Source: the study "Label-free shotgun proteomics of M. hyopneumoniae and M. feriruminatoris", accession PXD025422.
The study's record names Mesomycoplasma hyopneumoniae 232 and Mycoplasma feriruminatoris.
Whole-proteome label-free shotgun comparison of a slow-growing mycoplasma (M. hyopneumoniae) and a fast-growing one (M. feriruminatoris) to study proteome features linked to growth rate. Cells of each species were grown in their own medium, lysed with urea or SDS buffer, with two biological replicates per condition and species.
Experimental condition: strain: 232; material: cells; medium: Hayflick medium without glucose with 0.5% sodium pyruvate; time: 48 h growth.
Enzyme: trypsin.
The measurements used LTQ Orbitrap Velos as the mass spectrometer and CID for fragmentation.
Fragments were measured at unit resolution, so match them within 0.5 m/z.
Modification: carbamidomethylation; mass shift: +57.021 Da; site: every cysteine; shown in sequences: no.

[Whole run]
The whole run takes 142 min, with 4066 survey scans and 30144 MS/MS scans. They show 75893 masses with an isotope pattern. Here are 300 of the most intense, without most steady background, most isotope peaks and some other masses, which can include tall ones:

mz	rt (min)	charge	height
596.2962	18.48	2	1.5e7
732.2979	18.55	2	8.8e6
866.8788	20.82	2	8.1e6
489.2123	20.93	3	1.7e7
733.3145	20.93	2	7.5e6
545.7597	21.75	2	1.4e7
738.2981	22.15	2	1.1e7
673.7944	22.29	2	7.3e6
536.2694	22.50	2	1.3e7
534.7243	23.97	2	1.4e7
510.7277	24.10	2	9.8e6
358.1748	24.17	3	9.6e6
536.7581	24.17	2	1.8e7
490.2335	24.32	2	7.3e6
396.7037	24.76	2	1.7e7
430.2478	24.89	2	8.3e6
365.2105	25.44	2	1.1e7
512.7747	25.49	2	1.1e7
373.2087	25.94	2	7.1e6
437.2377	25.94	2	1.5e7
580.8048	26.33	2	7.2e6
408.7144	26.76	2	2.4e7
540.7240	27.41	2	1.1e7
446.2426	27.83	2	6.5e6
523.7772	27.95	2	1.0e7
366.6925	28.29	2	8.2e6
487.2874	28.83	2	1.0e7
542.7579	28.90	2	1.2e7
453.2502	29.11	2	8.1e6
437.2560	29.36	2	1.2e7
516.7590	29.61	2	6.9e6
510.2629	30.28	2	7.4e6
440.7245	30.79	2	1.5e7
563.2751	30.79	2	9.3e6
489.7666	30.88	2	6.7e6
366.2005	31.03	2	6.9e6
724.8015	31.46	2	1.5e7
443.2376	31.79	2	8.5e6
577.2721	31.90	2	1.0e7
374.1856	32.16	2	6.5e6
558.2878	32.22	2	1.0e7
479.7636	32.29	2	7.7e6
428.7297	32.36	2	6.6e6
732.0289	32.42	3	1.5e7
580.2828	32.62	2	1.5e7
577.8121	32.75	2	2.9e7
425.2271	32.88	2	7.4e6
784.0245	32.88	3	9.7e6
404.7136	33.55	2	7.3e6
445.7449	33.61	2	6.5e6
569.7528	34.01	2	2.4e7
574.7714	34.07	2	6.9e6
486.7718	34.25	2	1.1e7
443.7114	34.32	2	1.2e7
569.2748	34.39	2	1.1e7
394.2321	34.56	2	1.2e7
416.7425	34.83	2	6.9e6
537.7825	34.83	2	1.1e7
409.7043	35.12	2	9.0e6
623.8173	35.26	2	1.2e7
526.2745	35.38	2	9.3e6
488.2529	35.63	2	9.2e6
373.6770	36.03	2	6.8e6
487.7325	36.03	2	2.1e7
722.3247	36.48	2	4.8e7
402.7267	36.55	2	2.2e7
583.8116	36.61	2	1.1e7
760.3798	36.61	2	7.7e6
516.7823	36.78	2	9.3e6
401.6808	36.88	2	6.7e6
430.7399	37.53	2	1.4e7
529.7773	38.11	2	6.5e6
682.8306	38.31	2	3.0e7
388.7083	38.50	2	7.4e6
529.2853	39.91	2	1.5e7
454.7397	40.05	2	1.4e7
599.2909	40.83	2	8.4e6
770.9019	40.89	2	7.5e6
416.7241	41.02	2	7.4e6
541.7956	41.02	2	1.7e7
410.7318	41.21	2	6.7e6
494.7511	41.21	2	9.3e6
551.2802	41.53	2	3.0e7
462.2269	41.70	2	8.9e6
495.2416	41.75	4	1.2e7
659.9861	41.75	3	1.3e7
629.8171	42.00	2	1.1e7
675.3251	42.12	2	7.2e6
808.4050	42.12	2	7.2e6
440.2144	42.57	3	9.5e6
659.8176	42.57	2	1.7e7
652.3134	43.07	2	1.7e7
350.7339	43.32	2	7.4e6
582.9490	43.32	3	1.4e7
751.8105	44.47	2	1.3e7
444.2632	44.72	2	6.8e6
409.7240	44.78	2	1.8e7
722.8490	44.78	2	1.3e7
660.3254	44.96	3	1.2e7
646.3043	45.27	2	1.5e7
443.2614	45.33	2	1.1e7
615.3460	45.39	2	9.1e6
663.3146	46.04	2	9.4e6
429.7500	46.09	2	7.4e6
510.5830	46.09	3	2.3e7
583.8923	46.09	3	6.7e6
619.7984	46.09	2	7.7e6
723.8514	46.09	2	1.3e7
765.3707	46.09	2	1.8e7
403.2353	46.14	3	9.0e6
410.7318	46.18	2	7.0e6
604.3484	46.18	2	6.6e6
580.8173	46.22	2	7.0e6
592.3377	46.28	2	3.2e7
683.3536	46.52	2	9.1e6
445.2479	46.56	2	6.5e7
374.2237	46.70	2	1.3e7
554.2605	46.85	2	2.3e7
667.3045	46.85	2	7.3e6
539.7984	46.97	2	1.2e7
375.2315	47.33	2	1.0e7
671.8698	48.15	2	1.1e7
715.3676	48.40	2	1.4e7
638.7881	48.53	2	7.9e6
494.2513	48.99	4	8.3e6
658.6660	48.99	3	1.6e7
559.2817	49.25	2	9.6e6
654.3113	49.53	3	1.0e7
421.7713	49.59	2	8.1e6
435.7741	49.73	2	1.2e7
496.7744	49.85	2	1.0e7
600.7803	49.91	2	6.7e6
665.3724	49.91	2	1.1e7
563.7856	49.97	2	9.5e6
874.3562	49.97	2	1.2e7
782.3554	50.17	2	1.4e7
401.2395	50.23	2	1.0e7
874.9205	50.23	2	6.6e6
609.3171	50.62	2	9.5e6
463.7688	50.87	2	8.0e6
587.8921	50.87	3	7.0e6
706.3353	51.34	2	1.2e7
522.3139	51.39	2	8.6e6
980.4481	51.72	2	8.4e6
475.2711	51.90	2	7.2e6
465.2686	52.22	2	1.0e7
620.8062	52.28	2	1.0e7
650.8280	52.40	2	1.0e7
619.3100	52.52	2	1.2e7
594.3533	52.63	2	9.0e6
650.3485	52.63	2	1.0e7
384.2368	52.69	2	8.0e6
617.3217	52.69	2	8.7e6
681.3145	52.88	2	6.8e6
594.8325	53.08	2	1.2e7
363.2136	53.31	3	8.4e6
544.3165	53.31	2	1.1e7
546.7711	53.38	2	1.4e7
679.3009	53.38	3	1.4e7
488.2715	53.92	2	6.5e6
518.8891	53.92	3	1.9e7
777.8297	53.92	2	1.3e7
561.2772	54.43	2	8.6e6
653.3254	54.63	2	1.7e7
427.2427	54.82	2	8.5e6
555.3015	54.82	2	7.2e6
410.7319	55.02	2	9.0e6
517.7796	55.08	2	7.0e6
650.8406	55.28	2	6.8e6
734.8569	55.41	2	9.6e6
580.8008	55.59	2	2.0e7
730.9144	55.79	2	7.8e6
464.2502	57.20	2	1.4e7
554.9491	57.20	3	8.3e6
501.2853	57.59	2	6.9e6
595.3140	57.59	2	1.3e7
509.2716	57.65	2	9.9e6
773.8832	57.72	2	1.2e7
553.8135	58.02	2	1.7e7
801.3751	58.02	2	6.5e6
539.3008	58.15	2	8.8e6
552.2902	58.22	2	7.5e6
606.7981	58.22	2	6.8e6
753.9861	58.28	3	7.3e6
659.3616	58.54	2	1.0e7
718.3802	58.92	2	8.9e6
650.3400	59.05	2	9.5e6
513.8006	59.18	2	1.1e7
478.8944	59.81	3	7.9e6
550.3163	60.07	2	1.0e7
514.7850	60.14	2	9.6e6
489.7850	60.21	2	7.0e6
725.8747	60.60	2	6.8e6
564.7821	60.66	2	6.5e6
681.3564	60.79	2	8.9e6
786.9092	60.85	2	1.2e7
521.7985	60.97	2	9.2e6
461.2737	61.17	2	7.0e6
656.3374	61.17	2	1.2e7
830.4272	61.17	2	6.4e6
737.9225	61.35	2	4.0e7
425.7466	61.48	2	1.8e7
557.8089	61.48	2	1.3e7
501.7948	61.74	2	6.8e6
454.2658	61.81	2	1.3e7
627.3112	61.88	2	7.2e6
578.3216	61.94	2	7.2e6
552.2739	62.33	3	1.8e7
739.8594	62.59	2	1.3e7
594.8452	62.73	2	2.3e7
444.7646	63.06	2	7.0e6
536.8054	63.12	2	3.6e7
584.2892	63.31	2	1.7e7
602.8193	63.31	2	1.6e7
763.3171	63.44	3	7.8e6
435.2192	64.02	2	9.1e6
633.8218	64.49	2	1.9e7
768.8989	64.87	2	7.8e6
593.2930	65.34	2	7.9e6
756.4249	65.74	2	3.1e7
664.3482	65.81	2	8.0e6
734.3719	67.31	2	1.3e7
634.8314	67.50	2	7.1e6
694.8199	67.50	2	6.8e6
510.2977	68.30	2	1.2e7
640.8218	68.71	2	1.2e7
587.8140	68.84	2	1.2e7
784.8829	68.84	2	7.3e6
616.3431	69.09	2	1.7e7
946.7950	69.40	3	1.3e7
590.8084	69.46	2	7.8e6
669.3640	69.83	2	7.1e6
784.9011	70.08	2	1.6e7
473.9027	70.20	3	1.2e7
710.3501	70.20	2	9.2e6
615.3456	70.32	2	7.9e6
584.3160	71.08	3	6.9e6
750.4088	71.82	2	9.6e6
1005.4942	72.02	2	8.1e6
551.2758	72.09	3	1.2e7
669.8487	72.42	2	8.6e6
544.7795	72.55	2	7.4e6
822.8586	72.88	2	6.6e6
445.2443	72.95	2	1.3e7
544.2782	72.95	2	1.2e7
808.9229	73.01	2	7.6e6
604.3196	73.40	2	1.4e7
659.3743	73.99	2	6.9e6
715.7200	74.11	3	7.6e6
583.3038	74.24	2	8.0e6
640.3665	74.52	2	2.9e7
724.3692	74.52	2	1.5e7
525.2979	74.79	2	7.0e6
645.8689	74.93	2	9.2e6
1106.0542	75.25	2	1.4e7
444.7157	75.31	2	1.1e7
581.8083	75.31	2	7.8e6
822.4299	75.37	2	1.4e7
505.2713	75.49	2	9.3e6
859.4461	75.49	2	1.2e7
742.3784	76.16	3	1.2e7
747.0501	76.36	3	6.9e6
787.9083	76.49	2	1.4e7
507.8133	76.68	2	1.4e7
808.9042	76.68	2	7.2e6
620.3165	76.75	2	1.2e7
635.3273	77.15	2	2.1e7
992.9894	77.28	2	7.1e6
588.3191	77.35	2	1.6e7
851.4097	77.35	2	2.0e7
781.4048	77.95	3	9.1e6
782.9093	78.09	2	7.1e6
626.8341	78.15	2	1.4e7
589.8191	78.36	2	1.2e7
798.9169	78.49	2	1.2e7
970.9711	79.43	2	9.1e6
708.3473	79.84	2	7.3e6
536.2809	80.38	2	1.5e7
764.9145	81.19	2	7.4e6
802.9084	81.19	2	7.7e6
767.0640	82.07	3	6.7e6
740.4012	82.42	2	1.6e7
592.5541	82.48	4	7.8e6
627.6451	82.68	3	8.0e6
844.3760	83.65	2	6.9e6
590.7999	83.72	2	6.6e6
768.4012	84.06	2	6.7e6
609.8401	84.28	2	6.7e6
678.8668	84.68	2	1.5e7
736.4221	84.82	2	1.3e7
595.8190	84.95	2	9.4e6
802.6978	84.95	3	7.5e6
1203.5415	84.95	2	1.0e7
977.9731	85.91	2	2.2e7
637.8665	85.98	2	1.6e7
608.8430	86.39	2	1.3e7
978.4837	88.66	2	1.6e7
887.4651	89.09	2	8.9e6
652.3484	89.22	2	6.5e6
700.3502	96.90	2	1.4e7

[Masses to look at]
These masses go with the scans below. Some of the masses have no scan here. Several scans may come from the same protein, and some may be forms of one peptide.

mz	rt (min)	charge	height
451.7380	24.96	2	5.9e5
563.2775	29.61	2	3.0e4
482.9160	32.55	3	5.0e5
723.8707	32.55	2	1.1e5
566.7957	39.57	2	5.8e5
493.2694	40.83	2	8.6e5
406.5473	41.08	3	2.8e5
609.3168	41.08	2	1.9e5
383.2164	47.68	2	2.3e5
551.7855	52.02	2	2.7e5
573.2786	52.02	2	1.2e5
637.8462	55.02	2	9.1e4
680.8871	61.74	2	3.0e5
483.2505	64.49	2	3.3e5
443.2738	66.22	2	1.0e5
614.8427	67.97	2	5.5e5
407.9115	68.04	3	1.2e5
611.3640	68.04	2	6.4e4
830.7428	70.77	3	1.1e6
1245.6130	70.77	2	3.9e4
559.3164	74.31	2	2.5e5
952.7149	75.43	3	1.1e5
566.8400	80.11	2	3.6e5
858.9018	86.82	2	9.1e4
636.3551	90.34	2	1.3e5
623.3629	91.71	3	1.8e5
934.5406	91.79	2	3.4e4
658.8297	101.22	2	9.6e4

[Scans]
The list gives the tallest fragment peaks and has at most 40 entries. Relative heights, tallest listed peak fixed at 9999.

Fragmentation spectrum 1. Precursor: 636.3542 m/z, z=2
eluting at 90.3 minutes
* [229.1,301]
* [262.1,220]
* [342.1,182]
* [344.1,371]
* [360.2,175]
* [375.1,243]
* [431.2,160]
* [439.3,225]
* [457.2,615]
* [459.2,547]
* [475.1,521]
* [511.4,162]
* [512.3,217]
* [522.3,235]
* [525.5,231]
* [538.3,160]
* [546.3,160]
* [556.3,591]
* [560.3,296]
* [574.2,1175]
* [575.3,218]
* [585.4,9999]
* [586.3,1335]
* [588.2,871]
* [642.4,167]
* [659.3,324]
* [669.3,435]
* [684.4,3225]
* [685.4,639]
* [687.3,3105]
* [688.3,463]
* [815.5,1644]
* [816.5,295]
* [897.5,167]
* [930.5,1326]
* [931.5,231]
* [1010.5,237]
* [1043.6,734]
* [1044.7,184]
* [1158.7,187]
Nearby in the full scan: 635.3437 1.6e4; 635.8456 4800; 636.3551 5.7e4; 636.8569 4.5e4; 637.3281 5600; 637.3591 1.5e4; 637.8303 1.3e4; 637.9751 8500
Best hit: IDLDMVPIISR
Estimated probability: 0.99
Not ruled out: n/a
Identified fragments: 229.1 [b(2)], 262.1 [y(2)], 375.1 [y(3)], 439.3 [b(4)-H2O], 457.2 [b(4)], 522.3 [y(9)++], 560.3 [a(5)], 585.4 [y(5)], 586.3 [y(5) iso1], 588.2 [b(5)], 659.3 [a(6)], 669.3 [b(6)-H2O], 684.4 [y(6)], 685.4 [y(6) iso1], 687.3 [b(6)], 688.3 [b(6) iso1], 815.5 [y(7)], 816.5 [y(7) iso1], 897.5 [b(8)], 930.5 [y(8)], 931.5 [y(8) iso1], 1010.5 [b(9)], 1043.6 [y(9)], 1044.7 [y(9) iso1]

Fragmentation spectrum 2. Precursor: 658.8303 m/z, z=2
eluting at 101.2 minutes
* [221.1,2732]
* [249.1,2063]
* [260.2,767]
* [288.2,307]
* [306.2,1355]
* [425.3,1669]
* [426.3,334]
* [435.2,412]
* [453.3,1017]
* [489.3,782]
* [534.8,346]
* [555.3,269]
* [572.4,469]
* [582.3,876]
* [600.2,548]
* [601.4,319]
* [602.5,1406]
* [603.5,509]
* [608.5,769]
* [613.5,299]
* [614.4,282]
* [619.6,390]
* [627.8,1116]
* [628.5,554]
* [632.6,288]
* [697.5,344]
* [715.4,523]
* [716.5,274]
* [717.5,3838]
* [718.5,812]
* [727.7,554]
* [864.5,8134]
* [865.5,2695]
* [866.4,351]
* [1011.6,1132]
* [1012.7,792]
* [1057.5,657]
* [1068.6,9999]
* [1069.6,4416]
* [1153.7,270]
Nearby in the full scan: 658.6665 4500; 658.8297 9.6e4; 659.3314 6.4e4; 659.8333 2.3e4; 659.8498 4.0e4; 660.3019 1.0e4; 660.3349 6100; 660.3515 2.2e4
Best hit: TFGFFDLNDIK
Estimated probability: 0.99
Not ruled out: n/a
Identified fragments: 221.1 [a(2)], 249.1 [b(2)], 260.2 [y(2)], 288.2 [b(3)-H2O], 306.2 [b(3)], 425.3 [a(4)], 435.2 [b(4)-H2O], 453.3 [b(4)], 489.3 [y(4)], 534.8 [y(9)++], 572.4 [a(5)], 582.3 [b(5)-H2O], 600.2 [b(5)], 602.5 [y(5)], 603.5 [y(5) iso1], 608.5 [y(10)++], 715.4 [b(6)], 716.5 [b(6) iso1], 717.5 [y(6)], 718.5 [y(6) iso1], 864.5 [y(7)], 865.5 [y(7) iso1], 1011.6 [y(8)], 1012.7 [y(8) iso1], 1057.5 [b(9)], 1068.6 [y(9)], 1069.6 [y(9) iso1], 1153.7 [b(10)-NH3]

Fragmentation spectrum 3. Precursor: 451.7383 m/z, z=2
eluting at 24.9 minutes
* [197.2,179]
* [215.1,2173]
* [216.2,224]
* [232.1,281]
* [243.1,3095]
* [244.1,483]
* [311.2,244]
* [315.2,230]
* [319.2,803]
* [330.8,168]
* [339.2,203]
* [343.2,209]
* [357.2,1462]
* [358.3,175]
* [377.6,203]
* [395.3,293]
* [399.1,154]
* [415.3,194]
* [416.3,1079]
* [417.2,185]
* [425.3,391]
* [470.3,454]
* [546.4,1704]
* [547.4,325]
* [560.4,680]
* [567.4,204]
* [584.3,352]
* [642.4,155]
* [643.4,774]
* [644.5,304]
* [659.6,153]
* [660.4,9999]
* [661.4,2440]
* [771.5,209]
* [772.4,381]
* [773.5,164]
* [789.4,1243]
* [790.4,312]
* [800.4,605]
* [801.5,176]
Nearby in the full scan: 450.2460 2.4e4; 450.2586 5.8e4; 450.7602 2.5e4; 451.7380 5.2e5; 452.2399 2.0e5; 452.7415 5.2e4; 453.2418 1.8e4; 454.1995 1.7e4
Best hit: IENLNSGR
Estimated probability: 0.99
Not ruled out: n/a
Identified fragments: 215.1 [a(2) or y(2)-NH3], 232.1 [y(2)], 243.1 [b(2)], 319.2 [y(3)], 339.2 [b(3)-H2O], 357.2 [b(3)], 358.3 [b(3) iso1], 395.3 [y(7)++], 416.3 [y(4)-NH3], 417.2 [y(4)-NH3 iso1], 470.3 [b(4)], 546.4 [y(5)], 547.4 [y(5) iso1], 567.4 [b(5)-NH3], 584.3 [b(5)], 642.4 [y(6)-H2O], 660.4 [y(6)], 661.4 [y(6) iso1], 771.5 [y(7)-H2O], 772.4 [y(7)-NH3], 773.5 [y(7)-NH3 iso1], 789.4 [y(7)], 790.4 [y(7) iso1]

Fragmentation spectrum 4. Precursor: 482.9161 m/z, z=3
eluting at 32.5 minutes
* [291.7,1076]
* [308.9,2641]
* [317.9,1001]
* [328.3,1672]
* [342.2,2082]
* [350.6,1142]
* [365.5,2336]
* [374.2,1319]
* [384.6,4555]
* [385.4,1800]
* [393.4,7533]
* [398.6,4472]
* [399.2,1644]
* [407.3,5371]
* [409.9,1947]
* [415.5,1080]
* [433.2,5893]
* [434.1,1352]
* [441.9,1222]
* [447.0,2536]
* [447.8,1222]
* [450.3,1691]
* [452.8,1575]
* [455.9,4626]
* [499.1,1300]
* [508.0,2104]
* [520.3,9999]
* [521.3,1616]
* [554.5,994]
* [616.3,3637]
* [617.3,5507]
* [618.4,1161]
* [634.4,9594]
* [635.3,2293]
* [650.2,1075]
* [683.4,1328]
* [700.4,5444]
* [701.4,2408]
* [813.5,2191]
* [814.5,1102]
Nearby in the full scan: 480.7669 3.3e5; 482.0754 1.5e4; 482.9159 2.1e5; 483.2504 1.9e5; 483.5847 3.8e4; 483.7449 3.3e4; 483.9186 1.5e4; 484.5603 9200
Best hit: LAHTYNLNSGQTK
Estimated probability: 0.90
Not ruled out: n/a
Identified fragments: 317.9 [y(6)++], 350.6 [b(6)++], 374.2 [y(7)++], 407.3 [b(7)++], 433.2 [y(4)], 434.1 [y(4) iso1], 508.0 [b(9)++], 520.3 [y(5)], 521.3 [y(5) iso1], 634.4 [y(6)], 635.3 [y(6) iso1], 700.4 [b(6)], 701.4 [b(6) iso1], 813.5 [b(7)], 814.5 [b(7) iso1]

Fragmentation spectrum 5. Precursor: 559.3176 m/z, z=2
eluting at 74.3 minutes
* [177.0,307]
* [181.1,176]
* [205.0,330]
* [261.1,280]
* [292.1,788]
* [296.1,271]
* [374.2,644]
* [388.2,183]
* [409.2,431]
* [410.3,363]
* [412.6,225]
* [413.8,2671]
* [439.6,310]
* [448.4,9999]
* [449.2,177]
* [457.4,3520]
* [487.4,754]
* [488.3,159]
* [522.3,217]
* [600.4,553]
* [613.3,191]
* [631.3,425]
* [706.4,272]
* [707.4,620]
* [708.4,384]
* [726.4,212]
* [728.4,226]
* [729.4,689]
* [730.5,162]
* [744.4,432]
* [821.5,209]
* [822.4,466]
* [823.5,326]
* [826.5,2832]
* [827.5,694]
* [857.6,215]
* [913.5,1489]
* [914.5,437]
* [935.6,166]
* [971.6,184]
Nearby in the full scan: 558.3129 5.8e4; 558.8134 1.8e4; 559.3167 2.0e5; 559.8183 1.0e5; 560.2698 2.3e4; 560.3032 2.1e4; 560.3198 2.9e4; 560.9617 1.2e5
Best hit: GFSPEIILNK
Estimated probability: 0.99
Not ruled out: n/a
Identified fragments: 177.0 [a(2)], 205.0 [b(2)], 261.1 [y(2)], 292.1 [b(3)], 374.2 [y(3)], 413.8 [y(7)++], 448.4 [y(8)-H2O++], 457.4 [y(8)++], 487.4 [y(4)], 488.3 [y(4) iso1], 600.4 [y(5)], 613.3 [b(6)-H2O], 631.3 [b(6)], 726.4 [b(7)-H2O], 729.4 [y(6)], 730.5 [y(6) iso1], 744.4 [b(7)], 826.5 [y(7)], 827.5 [y(7) iso1], 857.6 [b(8)], 913.5 [y(8)], 914.5 [y(8) iso1]

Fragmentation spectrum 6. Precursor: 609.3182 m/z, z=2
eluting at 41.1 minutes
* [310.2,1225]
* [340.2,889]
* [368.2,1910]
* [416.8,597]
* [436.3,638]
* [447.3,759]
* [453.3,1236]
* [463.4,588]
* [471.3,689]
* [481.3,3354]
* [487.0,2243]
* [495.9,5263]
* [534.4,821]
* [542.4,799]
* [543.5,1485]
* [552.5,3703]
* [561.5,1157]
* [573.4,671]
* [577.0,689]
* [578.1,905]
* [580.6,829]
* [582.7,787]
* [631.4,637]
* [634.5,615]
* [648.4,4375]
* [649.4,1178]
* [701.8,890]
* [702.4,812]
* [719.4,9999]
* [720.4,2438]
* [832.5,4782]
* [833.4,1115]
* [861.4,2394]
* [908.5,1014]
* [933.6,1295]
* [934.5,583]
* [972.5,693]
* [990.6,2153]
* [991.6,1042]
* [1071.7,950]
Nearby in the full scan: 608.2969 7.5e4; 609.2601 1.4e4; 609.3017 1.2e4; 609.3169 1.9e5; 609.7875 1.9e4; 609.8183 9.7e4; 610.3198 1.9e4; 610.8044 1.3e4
Best hit: GGIGTLASNHYK
Estimated probability: 0.99
Not ruled out: n/a
Identified fragments: 310.2 [y(2)], 368.2 [b(5)-H2O], 416.8 [y(7)++], 447.3 [y(3)], 471.3 [a(6)], 481.3 [b(6)-H2O], 487.0 [y(9)-H2O++], 495.9 [y(9)++], 542.4 [a(7)], 552.5 [y(10)++], 561.5 [y(4)], 631.4 [y(5)-NH3], 648.4 [y(5)], 649.4 [y(5) iso1], 702.4 [y(6)-NH3], 719.4 [y(6)], 720.4 [y(6) iso1], 832.5 [y(7)], 833.4 [y(7) iso1], 908.5 [b(10)], 933.6 [y(8)], 934.5 [y(8) iso1], 972.5 [y(9)-H2O], 990.6 [y(9)], 991.6 [y(9) iso1], 1071.7 [b(11)]

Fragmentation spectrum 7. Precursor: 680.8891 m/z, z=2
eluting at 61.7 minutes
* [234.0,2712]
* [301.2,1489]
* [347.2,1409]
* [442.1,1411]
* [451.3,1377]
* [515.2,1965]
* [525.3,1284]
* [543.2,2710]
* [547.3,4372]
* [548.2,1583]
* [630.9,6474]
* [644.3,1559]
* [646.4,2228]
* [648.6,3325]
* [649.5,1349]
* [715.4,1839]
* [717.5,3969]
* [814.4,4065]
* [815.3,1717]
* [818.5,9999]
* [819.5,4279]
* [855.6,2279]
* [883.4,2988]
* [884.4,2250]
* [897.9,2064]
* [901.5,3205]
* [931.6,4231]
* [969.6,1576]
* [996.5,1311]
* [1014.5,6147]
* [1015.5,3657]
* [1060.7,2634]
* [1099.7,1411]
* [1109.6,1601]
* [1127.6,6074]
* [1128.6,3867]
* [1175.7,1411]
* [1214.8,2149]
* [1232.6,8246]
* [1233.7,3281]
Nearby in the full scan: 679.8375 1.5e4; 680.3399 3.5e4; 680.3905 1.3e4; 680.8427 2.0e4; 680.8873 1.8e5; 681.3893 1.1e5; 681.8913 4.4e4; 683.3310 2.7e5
Best hit: KGDEITAVSLISK
Estimated probability: 0.99
Not ruled out: n/a
Identified fragments: 234.0 [y(2)], 301.2 [b(3)], 347.2 [y(3)], 451.3 [b(9)++], 515.2 [a(5)], 525.3 [b(5)-H2O], 543.2 [b(5)], 547.3 [y(5)], 548.2 [y(5) iso1], 644.3 [b(6)], 646.4 [y(6)], 715.4 [b(7)], 717.5 [y(7)], 814.4 [b(8)], 815.3 [b(8) iso1], 818.5 [y(8)], 819.5 [y(8) iso1], 883.4 [b(9)-H2O], 901.5 [b(9)], 931.6 [y(9)], 996.5 [b(10)-H2O], 1014.5 [b(10)], 1015.5 [b(10) iso1], 1060.7 [y(10)], 1109.6 [b(11)-H2O], 1127.6 [b(11)], 1128.6 [b(11) iso1], 1175.7 [y(11)], 1232.6 [y(12)], 1233.7 [y(12) iso1]

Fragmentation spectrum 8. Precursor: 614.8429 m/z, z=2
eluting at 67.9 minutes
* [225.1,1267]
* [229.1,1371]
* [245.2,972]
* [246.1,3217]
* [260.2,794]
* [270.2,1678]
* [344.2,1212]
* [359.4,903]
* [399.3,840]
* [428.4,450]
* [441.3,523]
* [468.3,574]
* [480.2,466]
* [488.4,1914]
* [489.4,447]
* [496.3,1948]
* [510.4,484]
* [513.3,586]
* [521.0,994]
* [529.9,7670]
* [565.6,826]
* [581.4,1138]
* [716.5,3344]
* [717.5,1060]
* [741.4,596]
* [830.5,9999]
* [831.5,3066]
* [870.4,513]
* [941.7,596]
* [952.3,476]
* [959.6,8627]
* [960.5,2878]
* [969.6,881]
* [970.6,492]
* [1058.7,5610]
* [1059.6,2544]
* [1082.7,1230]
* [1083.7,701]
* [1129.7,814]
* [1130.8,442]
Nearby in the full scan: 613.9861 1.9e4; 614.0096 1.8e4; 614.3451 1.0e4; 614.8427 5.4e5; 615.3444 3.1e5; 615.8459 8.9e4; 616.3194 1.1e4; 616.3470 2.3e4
Best hit: VAVENIDEVIK
Estimated probability: 0.99
Not ruled out: n/a
Identified fragments: 260.2 [y(2)], 270.2 [b(3)], 359.4 [y(3)], 399.3 [b(4)], 480.2 [y(8)++], 488.4 [y(4)], 489.4 [y(4) iso1], 496.3 [b(5)-NH3], 513.3 [b(5)], 521.0 [y(9)-H2O++], 529.9 [y(9)++], 565.6 [y(10)++], 716.5 [y(6)], 717.5 [y(6) iso1], 741.4 [b(7)], 830.5 [y(7)], 831.5 [y(7) iso1], 870.4 [b(8)], 959.6 [y(8)], 960.5 [y(8) iso1], 969.6 [b(9)], 970.6 [b(9) iso1], 1058.7 [y(9)], 1059.6 [y(9) iso1], 1082.7 [b(10)], 1083.7 [b(10) iso1], 1129.7 [y(10)], 1130.8 [y(10) iso1]

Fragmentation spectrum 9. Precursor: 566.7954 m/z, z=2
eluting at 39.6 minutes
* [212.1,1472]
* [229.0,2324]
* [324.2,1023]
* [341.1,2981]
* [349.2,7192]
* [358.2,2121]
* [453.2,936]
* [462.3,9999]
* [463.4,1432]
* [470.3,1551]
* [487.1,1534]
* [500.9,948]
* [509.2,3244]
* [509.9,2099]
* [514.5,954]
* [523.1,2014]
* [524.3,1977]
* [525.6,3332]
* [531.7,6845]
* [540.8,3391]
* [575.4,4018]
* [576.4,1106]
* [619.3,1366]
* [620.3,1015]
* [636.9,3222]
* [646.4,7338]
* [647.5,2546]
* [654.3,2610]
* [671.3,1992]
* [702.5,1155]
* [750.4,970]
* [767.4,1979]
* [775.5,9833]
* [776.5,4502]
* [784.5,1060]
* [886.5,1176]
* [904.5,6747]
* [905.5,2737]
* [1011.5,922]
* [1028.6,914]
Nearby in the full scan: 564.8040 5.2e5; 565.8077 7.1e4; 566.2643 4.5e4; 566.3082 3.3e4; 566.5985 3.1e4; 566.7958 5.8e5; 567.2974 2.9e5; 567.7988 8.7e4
Best hit: NNEEAIITTK
Estimated probability: 0.99
Not ruled out: n/a
Identified fragments: 212.1 [b(2)-NH3], 229.0 [b(2)], 324.2 [y(6)++], 341.1 [b(3)-NH3], 349.2 [y(3)], 358.2 [b(3)], 462.3 [y(4)], 463.4 [y(4) iso1], 470.3 [b(4)-NH3], 487.1 [b(4)], 500.9 [y(9)-H2O++], 575.4 [y(5)], 576.4 [y(5) iso1], 646.4 [y(6)], 647.5 [y(6) iso1], 654.3 [b(6)-NH3], 671.3 [b(6)], 767.4 [b(7)-NH3], 775.5 [y(7)], 776.5 [y(7) iso1], 784.5 [b(7)], 886.5 [y(8)-H2O], 904.5 [y(8)], 905.5 [y(8) iso1]

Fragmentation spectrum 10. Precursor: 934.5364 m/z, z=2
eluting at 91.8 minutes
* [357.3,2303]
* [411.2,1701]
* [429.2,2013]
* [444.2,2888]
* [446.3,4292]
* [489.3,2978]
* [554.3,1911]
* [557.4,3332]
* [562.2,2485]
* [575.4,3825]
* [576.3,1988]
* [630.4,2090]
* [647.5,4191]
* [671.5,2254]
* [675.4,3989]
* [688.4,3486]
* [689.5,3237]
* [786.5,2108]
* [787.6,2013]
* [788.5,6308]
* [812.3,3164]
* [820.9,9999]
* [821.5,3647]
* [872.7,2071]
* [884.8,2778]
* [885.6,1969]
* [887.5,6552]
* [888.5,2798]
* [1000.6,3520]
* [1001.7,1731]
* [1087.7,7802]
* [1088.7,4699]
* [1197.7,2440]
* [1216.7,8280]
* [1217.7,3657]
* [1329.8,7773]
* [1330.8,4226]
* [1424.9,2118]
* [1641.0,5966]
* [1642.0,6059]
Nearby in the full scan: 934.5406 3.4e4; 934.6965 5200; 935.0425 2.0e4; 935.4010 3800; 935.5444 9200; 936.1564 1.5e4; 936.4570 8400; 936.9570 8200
Best hit: VKPTILESITDNISPIK
Estimated probability: 0.99
Not ruled out: n/a
Identified fragments: 357.3 [y(3)], 444.2 [y(4)], 557.4 [y(5)], 671.5 [y(6)], 786.5 [y(7)], 820.9 [y(15)++], 887.5 [y(8)], 888.5 [y(8) iso1], 1000.6 [y(9)], 1001.7 [y(9) iso1], 1087.7 [y(10)], 1088.7 [y(10) iso1], 1197.7 [b(11)], 1216.7 [y(11)], 1217.7 [y(11) iso1], 1329.8 [y(12)], 1330.8 [y(12) iso1], 1424.9 [b(13)], 1641.0 [y(15)], 1642.0 [y(15) iso1]

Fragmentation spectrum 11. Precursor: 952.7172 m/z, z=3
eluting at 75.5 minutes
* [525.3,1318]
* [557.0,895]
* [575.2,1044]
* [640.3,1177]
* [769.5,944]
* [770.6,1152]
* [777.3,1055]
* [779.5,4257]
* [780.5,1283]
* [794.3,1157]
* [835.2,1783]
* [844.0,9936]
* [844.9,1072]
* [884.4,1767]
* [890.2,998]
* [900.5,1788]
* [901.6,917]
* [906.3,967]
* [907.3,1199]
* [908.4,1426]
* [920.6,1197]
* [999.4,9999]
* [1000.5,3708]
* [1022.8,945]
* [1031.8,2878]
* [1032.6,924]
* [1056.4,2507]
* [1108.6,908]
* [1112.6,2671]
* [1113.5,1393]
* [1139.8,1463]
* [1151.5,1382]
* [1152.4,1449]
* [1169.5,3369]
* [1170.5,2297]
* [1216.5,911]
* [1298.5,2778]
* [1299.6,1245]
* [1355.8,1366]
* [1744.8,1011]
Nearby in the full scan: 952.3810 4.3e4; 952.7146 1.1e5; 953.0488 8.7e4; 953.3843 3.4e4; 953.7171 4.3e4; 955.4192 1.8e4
Best hit: SNFDNSEFDIESNDEIDDEDTNYK at M+1
Estimated probability: 0.90
Not ruled out: n/a
Identified fragments: 525.3 [y(4)], 557.0 [y(9)++], 640.3 [y(5)], 777.3 [b(7)-NH3], 779.5 [y(13)++], 794.3 [b(7)], 844.0 [y(14)++], 884.4 [y(7)], 900.5 [y(15)++], 999.4 [y(8)], 1000.5 [y(8) iso1], 1031.8 [y(17)++], 1056.4 [b(9)], 1108.6 [b(19)++], 1112.6 [y(9)], 1113.5 [y(9) iso1], 1139.8 [y(19)++], 1151.5 [b(10)-H2O], 1152.4 [b(10)-NH3], 1169.5 [b(10)], 1170.5 [b(10) iso1], 1216.5 [b(21)++], 1298.5 [b(11)], 1299.6 [b(11) iso1]

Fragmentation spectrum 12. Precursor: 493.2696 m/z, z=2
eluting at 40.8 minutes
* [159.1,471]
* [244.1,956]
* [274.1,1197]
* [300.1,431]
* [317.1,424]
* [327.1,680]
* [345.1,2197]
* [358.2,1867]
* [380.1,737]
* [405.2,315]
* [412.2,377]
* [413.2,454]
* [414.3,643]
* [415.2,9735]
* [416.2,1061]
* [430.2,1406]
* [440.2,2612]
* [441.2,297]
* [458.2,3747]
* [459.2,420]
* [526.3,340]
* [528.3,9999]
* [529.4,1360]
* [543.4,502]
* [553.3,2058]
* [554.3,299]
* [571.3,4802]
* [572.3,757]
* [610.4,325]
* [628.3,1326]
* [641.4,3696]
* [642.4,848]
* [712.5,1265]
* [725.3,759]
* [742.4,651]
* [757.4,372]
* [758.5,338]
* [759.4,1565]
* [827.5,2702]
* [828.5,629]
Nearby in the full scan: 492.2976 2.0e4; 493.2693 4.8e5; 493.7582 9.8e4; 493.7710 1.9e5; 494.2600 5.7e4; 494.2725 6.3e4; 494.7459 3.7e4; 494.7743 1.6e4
Best hit: SADAILGNPK
Estimated probability: 0.99
Not ruled out: n/a
Identified fragments: 159.1 [b(2)], 244.1 [y(2)], 274.1 [b(3)], 317.1 [a(4)], 327.1 [b(4)-H2O], 345.1 [b(4)], 358.2 [y(3)], 405.2 [y(8)-H2O++], 414.3 [y(8)++], 415.2 [y(4)], 416.2 [y(4) iso1], 430.2 [a(5)], 440.2 [b(5)-H2O], 441.2 [b(5)-H2O iso1], 458.2 [b(5)], 459.2 [b(5) iso1], 528.3 [y(5)], 529.4 [y(5) iso1], 553.3 [b(6)-H2O], 571.3 [b(6)], 572.3 [b(6) iso1], 610.4 [b(7)-H2O], 628.3 [b(7)], 641.4 [y(6)], 642.4 [y(6) iso1], 712.5 [y(7)], 725.3 [b(8)-NH3], 742.4 [b(8)], 827.5 [y(8)], 828.5 [y(8) iso1]

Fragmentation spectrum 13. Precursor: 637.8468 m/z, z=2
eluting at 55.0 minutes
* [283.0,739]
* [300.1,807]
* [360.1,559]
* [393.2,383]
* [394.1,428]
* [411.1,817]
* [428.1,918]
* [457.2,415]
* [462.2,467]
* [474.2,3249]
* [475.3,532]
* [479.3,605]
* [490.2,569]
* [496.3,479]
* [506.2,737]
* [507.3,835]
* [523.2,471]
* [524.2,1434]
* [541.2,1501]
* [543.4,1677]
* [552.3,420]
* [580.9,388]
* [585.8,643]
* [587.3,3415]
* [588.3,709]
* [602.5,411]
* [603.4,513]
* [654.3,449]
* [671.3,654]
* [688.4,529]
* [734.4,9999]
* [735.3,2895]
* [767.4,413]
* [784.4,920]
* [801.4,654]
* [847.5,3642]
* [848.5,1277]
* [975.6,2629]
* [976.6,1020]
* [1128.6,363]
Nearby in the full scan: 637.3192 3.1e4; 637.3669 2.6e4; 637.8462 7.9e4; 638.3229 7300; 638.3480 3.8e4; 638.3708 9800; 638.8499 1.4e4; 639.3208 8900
Best hit: NGQQIFINNVK
Estimated probability: 0.99
Not ruled out: n/a
Identified fragments: 283.0 [b(3)-NH3], 300.1 [b(3)], 360.1 [y(3)], 411.1 [b(4)-NH3], 428.1 [b(4)], 457.2 [y(4)-NH3], 474.2 [y(4)], 475.3 [y(4) iso1], 523.2 [b(5)-H2O], 524.2 [b(5)-NH3], 541.2 [b(5)], 552.3 [y(9)++], 580.9 [y(10)++], 587.3 [y(5)], 588.3 [y(5) iso1], 671.3 [b(6)-NH3], 688.4 [b(6)], 734.4 [y(6)], 735.3 [y(6) iso1], 784.4 [b(7)-NH3], 801.4 [b(7)], 847.5 [y(7)], 848.5 [y(7) iso1], 975.6 [y(8)], 976.6 [y(8) iso1], 1128.6 [b(10)]

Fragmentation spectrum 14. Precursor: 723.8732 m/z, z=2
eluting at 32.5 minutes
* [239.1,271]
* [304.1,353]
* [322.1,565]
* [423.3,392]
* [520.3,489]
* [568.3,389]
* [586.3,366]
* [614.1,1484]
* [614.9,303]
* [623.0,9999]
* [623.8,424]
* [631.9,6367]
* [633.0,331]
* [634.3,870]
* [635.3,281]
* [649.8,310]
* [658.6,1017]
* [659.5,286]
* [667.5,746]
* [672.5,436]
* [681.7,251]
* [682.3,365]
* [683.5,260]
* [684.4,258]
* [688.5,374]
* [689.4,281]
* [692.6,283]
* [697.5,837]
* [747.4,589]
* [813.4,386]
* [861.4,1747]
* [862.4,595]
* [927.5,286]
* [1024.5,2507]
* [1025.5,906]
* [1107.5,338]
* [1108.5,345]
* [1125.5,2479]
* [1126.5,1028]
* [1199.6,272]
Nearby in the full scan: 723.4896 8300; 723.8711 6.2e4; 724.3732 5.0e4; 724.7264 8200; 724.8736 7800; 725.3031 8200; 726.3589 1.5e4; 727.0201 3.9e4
The same neutral mass as scan 4, at another charge and at about the same time. Recurring here: that scan's b(7), y(5) and y(6).
Best hit: LAHTYNLNSGQTK
Estimated probability: 0.99
Not ruled out: n/a
Identified fragments: 304.1 [b(3)-H2O], 322.1 [b(3)], 423.3 [b(4)], 520.3 [y(5)], 568.3 [b(5)-H2O], 586.3 [b(5)], 623.0 [y(11)-H2O++], 631.9 [y(11)++], 634.3 [y(6)], 635.3 [y(6) iso1], 658.6 [y(12)-H2O++], 667.5 [y(12)++], 682.3 [b(6)-H2O], 747.4 [y(7)], 813.4 [b(7)], 861.4 [y(8)], 862.4 [y(8) iso1], 927.5 [b(8)], 1024.5 [y(9)], 1025.5 [y(9) iso1], 1107.5 [y(10)-H2O], 1108.5 [y(10)-NH3], 1125.5 [y(10)], 1126.5 [y(10) iso1], 1199.6 [b(11)]

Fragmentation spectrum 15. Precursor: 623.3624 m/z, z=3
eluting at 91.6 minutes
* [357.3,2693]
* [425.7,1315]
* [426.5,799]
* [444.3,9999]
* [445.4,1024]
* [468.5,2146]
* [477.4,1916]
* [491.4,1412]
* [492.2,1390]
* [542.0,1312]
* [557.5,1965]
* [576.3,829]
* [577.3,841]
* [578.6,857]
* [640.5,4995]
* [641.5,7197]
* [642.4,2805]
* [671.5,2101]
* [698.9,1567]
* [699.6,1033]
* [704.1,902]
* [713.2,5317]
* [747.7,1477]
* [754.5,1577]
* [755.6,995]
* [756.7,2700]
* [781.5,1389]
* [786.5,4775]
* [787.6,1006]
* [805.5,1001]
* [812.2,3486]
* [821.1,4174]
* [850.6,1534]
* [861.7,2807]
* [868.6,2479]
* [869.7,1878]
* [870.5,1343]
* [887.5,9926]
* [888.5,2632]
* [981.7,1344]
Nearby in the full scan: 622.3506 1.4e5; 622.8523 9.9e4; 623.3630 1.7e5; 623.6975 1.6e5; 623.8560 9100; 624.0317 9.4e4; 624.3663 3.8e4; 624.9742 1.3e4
The same neutral mass as scan 10, in a different charge state and at about the same time. The peaks in common include that scan's y(3), y(4), y(5), y(6), y(7), y(8) and y(15)++.
Best hit: VKPTILESITDNISPIK
Estimated probability: 0.99
Not ruled out: n/a
Identified fragments: 357.3 [y(3)], 444.3 [y(4)], 445.4 [y(4) iso1], 491.4 [b(9)++], 542.0 [b(10)++], 557.5 [y(5)], 671.5 [y(6)], 704.1 [b(13)-H2O++], 713.2 [b(13)++], 747.7 [b(14)-H2O++], 756.7 [b(14)++], 781.5 [b(7)], 786.5 [y(7)], 787.6 [y(7) iso1], 821.1 [y(15)++], 861.7 [b(16)++], 868.6 [b(8)], 887.5 [y(8)], 888.5 [y(8) iso1], 981.7 [b(9)]

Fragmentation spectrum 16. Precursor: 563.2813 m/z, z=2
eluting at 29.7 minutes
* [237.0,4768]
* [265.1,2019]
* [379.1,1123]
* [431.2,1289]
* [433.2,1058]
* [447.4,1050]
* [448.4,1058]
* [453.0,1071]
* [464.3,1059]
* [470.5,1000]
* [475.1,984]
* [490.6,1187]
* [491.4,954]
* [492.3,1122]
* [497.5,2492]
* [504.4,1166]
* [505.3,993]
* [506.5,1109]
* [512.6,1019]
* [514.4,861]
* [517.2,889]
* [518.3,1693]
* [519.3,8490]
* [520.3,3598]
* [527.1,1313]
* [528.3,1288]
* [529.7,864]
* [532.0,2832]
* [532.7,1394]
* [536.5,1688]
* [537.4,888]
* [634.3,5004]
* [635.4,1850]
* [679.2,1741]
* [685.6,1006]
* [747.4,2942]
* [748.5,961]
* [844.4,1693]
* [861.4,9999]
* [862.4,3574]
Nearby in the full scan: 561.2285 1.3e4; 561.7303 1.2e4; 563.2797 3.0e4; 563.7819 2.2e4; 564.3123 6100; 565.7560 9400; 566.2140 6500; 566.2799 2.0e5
Against scan 4, this peptide measures about 321.18 Da lighter. The peaks in common include that scan's y(4), y(5) and y(6). Shifted by that mass: scan 4's b(6) to 379.1 (b(3) here), b(7) to 492.3 (b(4) here).
Best hit: TYNLNSGQTK
Estimated probability: 0.99
Not ruled out: n/a
Identified fragments: 237.0 [a(2)], 265.1 [b(2)], 379.1 [b(3)], 431.2 [y(8)++], 433.2 [y(4)], 464.3 [a(4)], 492.3 [b(4)], 520.3 [y(5)], 634.3 [y(6)], 635.4 [y(6) iso1], 747.4 [y(7)], 748.5 [y(7) iso1], 861.4 [y(8)], 862.4 [y(8) iso1]

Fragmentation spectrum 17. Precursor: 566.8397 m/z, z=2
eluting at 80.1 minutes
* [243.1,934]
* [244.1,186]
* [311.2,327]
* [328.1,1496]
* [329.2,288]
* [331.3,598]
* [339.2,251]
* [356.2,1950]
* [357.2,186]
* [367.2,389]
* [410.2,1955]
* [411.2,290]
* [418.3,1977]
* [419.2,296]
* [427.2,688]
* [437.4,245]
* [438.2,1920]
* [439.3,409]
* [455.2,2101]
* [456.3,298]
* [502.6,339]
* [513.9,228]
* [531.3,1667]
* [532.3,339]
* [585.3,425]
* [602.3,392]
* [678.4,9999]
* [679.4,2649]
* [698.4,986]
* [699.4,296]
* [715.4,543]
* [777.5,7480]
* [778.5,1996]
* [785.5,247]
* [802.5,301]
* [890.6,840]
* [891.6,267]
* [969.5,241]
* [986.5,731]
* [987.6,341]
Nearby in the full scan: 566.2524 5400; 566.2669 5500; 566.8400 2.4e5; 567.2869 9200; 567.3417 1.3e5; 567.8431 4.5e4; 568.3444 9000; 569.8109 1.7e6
Best hit: AGNLVFISAIK
Estimated probability: 0.99
Not ruled out: n/a
Identified fragments: 243.1 [b(3)], 328.1 [a(4)], 331.3 [y(3)], 339.2 [b(4)-NH3], 356.2 [b(4)], 357.2 [b(4) iso1], 418.3 [y(4)], 419.2 [y(4) iso1], 427.2 [a(5)], 438.2 [b(5)-NH3], 439.3 [b(5)-NH3 iso1], 455.2 [b(5)], 456.3 [b(5) iso1], 531.3 [y(5)], 532.3 [y(5) iso1], 585.3 [b(6)-NH3], 602.3 [b(6)], 678.4 [y(6)], 679.4 [y(6) iso1], 698.4 [b(7)-NH3], 699.4 [b(7)-NH3 iso1], 715.4 [b(7)], 777.5 [y(7)], 778.5 [y(7) iso1], 785.5 [b(8)-NH3], 802.5 [b(8)], 890.6 [y(8)], 891.6 [y(8) iso1], 969.5 [b(10)-NH3]

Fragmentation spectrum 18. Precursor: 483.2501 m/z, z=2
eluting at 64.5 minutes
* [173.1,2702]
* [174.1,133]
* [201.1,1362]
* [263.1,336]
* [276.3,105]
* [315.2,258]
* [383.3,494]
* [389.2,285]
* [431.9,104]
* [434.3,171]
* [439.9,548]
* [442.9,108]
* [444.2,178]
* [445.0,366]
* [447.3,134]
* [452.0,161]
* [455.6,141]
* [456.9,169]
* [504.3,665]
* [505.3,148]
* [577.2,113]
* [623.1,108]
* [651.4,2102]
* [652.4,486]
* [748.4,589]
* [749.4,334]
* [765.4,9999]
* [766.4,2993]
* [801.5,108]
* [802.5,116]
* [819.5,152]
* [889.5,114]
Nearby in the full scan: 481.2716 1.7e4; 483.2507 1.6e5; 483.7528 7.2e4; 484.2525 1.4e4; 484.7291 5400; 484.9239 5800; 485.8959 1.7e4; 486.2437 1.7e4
Best hit: SLNFDLEK
Estimated probability: 0.99
Not ruled out: n/a
Identified fragments: 173.1 [a(2)], 201.1 [b(2)], 315.2 [b(3)], 383.3 [y(6)++], 389.2 [y(3)], 439.9 [y(7)++], 504.3 [y(4)], 505.3 [y(4) iso1], 651.4 [y(5)], 652.4 [y(5) iso1], 748.4 [y(6)-NH3], 749.4 [y(6)-NH3 iso1], 765.4 [y(6)], 766.4 [y(6) iso1]

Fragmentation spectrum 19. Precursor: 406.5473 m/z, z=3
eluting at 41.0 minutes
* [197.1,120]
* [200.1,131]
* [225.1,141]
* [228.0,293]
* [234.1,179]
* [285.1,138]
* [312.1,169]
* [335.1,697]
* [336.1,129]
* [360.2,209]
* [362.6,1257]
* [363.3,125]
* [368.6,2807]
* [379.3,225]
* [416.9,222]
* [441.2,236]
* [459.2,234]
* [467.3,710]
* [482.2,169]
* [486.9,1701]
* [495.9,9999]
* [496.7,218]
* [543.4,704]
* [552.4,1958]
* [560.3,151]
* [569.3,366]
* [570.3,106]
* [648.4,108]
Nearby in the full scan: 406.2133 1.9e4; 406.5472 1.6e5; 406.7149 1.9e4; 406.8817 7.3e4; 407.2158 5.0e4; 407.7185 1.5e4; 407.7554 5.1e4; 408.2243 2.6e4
Same neutral mass as scan 6, in a different charge state and at about the same time. The peaks in common include that scan's y(7)++, y(9)++ and y(10)++.
Best hit: GGIGTLASNHYK
Estimated probability: 0.99
Not ruled out: n/a
Identified fragments: 228.0 [b(3)], 360.2 [y(6)++], 362.6 [y(10)-H2O+++], 368.6 [y(10)+++], 416.9 [y(7)++], 467.3 [y(8)++], 486.9 [y(9)-H2O++], 495.9 [y(9)++], 552.4 [y(10)++]

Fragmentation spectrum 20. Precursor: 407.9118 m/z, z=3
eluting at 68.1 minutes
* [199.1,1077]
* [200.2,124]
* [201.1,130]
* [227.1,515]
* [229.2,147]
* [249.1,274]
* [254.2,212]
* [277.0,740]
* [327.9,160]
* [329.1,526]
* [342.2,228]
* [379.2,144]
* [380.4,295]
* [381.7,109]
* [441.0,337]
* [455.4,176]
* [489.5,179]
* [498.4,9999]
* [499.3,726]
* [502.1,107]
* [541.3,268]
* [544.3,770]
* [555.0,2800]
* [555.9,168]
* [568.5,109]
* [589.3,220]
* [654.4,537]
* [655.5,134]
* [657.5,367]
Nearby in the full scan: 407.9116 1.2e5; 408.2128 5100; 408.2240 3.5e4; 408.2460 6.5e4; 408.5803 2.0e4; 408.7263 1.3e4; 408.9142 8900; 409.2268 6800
Best hit: LIDLIIEQHK
Estimated probability: 0.99
Not ruled out: n/a
Identified fragments: 199.1 [a(2)], 227.1 [b(2)], 342.2 [b(3)], 441.0 [y(7)++], 498.4 [y(8)++], 541.3 [y(4)], 555.0 [y(9)++], 654.4 [y(5)], 655.5 [y(5) iso1]

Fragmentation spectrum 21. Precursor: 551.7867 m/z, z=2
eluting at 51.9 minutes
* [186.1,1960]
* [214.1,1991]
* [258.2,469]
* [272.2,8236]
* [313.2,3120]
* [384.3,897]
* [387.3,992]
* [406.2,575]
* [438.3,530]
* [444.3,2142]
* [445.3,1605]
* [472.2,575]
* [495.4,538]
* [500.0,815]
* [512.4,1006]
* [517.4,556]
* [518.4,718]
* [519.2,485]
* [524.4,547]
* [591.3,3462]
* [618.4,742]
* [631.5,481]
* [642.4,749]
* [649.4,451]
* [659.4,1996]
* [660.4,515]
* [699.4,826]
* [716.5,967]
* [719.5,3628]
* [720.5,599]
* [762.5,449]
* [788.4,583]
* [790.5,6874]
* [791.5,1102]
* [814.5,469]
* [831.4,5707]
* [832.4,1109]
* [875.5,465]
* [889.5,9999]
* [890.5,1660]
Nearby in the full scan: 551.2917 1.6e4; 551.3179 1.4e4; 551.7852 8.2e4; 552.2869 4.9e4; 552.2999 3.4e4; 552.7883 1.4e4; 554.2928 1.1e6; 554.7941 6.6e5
Best hit: NVVAQFGDPR
Estimated probability: 0.99
Not ruled out: n/a
Identified fragments: 186.1 [a(2)], 214.1 [b(2)], 272.2 [y(2)], 313.2 [b(3)], 384.3 [b(4)], 387.3 [y(3)], 444.3 [y(4)], 512.4 [b(5)], 591.3 [y(5)], 631.5 [a(6)], 642.4 [b(6)-NH3], 659.4 [b(6)], 660.4 [b(6) iso1], 699.4 [b(7)-NH3], 716.5 [b(7)], 719.5 [y(6)], 720.5 [y(6) iso1], 790.5 [y(7)], 791.5 [y(7) iso1], 814.5 [b(8)-NH3], 831.4 [b(8)], 832.4 [b(8) iso1], 889.5 [y(8)], 890.5 [y(8) iso1]

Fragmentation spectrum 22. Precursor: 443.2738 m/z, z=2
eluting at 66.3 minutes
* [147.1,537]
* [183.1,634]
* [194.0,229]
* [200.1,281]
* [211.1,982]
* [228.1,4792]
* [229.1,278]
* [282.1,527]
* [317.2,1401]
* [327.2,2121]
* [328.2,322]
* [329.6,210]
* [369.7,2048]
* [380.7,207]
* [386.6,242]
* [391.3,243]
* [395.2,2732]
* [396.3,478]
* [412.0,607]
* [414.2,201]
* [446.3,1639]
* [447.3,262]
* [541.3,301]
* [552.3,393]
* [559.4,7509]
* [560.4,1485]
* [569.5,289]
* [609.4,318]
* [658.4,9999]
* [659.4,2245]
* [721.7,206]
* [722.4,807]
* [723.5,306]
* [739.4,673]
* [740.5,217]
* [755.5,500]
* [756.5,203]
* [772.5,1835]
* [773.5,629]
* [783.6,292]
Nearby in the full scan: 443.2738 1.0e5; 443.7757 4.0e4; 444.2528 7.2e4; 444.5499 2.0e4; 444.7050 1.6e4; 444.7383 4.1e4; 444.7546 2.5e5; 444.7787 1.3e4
Best hit: LNVLEGIK
Estimated probability: 0.99
Not ruled out: n/a
Identified fragments: 147.1 [y(1)], 200.1 [a(2)], 211.1 [b(2)-NH3], 228.1 [b(2)], 317.2 [y(3)], 327.2 [b(3)], 446.3 [y(4)], 447.3 [y(4) iso1], 552.3 [b(5)-NH3], 559.4 [y(5)], 560.4 [y(5) iso1], 609.4 [b(6)-NH3], 658.4 [y(6)], 659.4 [y(6) iso1], 722.4 [b(7)-NH3], 723.5 [b(7)-NH3 iso1], 739.4 [b(7)], 740.5 [b(7) iso1], 755.5 [y(7)-NH3], 756.5 [y(7)-NH3 iso1], 772.5 [y(7)], 773.5 [y(7) iso1]

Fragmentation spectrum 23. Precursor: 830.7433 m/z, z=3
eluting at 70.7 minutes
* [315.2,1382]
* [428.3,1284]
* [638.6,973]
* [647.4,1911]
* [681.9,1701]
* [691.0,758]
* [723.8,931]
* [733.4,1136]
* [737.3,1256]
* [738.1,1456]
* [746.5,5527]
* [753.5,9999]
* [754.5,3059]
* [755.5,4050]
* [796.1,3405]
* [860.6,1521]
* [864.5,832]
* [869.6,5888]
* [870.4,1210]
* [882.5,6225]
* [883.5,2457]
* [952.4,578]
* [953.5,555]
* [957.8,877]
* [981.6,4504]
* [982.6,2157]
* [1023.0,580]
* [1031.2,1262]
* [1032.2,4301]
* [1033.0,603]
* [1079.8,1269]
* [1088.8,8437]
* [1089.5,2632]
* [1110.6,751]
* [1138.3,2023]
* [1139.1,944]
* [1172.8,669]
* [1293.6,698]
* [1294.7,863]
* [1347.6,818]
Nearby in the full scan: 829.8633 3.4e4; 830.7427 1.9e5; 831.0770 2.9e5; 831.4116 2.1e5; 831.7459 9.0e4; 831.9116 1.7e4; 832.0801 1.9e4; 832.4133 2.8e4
Best hit: NTVDFRPNYDASEVEPEVLPAK
Estimated probability: 0.99
Not ruled out: n/a
Identified fragments: 315.2 [y(3) or b(3)], 428.3 [y(4)], 647.4 [b(11)++], 681.9 [b(12)-H2O++ or y(18)-H2O+++], 691.0 [b(12)++], 733.4 [b(6)], 746.5 [b(13)-H2O++], 753.5 [y(7)], 754.5 [y(7) iso1], 755.5 [b(13)++], 796.1 [b(14)-H2O++], 860.6 [b(15)-H2O++], 864.5 [y(8)-H2O], 869.6 [b(15)++], 882.5 [y(8)], 883.5 [y(8) iso1], 957.8 [y(17)++], 981.6 [y(9)], 1023.0 [b(18)-H2O++], 1031.2 [y(18)++], 1032.2 [b(18)++], 1088.8 [y(19)++ or b(19)++], 1089.5 [b(9)-H2O], 1110.6 [y(10)], 1138.3 [y(20)++], 1172.8 [b(21)++], 1293.6 [b(11)]

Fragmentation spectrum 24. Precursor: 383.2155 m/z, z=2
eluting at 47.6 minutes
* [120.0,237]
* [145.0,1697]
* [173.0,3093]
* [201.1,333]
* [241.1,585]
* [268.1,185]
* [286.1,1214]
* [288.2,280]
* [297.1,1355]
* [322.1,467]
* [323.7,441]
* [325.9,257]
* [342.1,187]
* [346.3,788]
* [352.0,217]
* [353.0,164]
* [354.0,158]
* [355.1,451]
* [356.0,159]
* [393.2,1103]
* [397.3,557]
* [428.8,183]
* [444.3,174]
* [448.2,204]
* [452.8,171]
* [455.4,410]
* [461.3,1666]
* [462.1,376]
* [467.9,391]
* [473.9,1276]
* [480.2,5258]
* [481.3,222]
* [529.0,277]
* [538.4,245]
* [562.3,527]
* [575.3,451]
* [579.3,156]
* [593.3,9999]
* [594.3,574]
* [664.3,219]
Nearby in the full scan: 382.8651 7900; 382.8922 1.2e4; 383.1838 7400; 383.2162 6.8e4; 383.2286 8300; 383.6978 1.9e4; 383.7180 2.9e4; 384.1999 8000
Best hit: TALSAFR
Estimated probability: 0.99
Not ruled out: n/a
Identified fragments: 120.0 [F immonium], 145.0 [a(2)], 173.0 [b(2)], 268.1 [b(3)-H2O], 286.1 [b(3)], 297.1 [y(5)++], 322.1 [y(2)], 355.1 [b(4)-H2O], 356.0 [b(4)-H2O iso1], 393.2 [y(3)], 444.3 [b(5)], 480.2 [y(4)], 481.3 [y(4) iso1], 575.3 [y(5)-H2O], 593.3 [y(5)], 594.3 [y(5) iso1], 664.3 [y(6)]

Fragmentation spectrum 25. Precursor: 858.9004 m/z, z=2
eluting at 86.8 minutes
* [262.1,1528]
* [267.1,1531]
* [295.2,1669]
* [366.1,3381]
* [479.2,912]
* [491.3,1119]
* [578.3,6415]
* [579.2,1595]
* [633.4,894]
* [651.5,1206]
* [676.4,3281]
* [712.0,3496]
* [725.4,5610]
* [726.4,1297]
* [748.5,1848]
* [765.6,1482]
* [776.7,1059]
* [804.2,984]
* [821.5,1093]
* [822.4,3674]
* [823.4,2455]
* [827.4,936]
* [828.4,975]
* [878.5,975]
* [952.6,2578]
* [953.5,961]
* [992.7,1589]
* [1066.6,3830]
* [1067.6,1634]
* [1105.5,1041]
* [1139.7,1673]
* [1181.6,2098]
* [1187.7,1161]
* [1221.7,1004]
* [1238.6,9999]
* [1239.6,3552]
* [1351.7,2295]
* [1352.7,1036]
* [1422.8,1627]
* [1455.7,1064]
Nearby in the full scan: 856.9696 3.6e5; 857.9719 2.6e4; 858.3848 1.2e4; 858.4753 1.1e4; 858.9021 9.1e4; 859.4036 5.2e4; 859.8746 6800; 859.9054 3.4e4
Best hit: FFALGDNINFSNDSR
Estimated probability: 0.99
Not ruled out: n/a
Identified fragments: 262.1 [y(2)], 267.1 [a(2)], 295.2 [b(2)], 366.1 [b(3)], 479.2 [b(4)], 491.3 [y(4)], 578.3 [y(5)], 579.2 [y(5) iso1], 633.4 [b(6)-H2O], 651.5 [b(6)], 676.4 [y(12)++], 712.0 [y(13)++], 725.4 [y(6)], 726.4 [y(6) iso1], 748.5 [b(7)-NH3], 765.6 [b(7)], 776.7 [y(14)-H2O++], 821.5 [y(7)-H2O], 822.4 [y(7)-NH3], 823.4 [y(7)-NH3 iso1], 878.5 [b(8)], 952.6 [y(8)], 953.5 [y(8) iso1], 992.7 [b(9)], 1066.6 [y(9)], 1067.6 [y(9) iso1], 1139.7 [b(10)], 1181.6 [y(10)], 1238.6 [y(11)], 1239.6 [y(11) iso1], 1351.7 [y(12)], 1352.7 [y(12) iso1], 1422.8 [y(13)], 1455.7 [b(13)]

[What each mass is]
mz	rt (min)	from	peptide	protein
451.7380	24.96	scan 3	IENLNSGR	gyrA
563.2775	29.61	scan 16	TYNLNSGQTK	gyrA
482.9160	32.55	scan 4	LAHTYNLNSGQTK	gyrA
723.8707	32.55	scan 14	LAHTYNLNSGQTK	gyrA
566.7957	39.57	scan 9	NNEEAIITTK	gyrA
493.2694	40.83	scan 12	SADAILGNPK	-
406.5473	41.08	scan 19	GGIGTLASNHYK	gyrA
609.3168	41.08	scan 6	GGIGTLASNHYK	gyrA
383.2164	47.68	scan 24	TALSAFR	gyrA
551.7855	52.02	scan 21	NVVAQFGDPR	gyrA
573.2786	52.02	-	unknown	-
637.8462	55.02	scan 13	NGQQIFINNVK	mhp028
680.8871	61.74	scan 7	KGDEITAVSLISK	gyrA
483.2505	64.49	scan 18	SLNFDLEK	gyrA
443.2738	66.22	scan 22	LNVLEGIK	gyrA
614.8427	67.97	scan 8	VAVENIDEVIK	gyrA
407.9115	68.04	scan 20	LIDLIIEQHK	gyrA
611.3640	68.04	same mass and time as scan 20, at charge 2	LIDLIIEQHK	gyrA
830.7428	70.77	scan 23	NTVDFRPNYDASEVEPEVLPAK	gyrA
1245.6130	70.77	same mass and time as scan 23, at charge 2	NTVDFRPNYDASEVEPEVLPAK	gyrA
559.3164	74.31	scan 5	GFSPEIILNK	gyrA
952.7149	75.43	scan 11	SNFDNSEFDIESNDEIDDEDTNYK at M+1	gyrA
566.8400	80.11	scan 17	AGNLVFISAIK	gyrA
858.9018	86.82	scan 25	FFALGDNINFSNDSR	mhp028
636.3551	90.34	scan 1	IDLDMVPIISR	gyrA
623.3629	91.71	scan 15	VKPTILESITDNISPIK	gyrA
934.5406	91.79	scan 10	VKPTILESITDNISPIK	gyrA
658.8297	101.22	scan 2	TFGFFDLNDIK	mhp028

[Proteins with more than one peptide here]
- Scans 1, 3, 4, 5, 6, 7, 8, 9, 10, 11, 14, 15, 16, 17, 18, 19, 20, 21, 22, 23 and 24: 18 peptides of DNA topoisomerase (ATP-hydrolyzing) (gyrA, Q600B1, Mesomycoplasma hyopneumoniae). These scans cover residues 10-50, 179-200, 286-293, 347-356, 402-409, 414-432, 447-459, 501-520, 566-577, 661-667, 784-804, 811-821 and 833-845 of its 853 residues.
- Scans 2, 13 and 25: 3 peptides of Signal peptidase I (mhp028, Q602C2, Mesomycoplasma hyopneumoniae). These scans cover residues 58-68 and 131-156 of its 160 residues.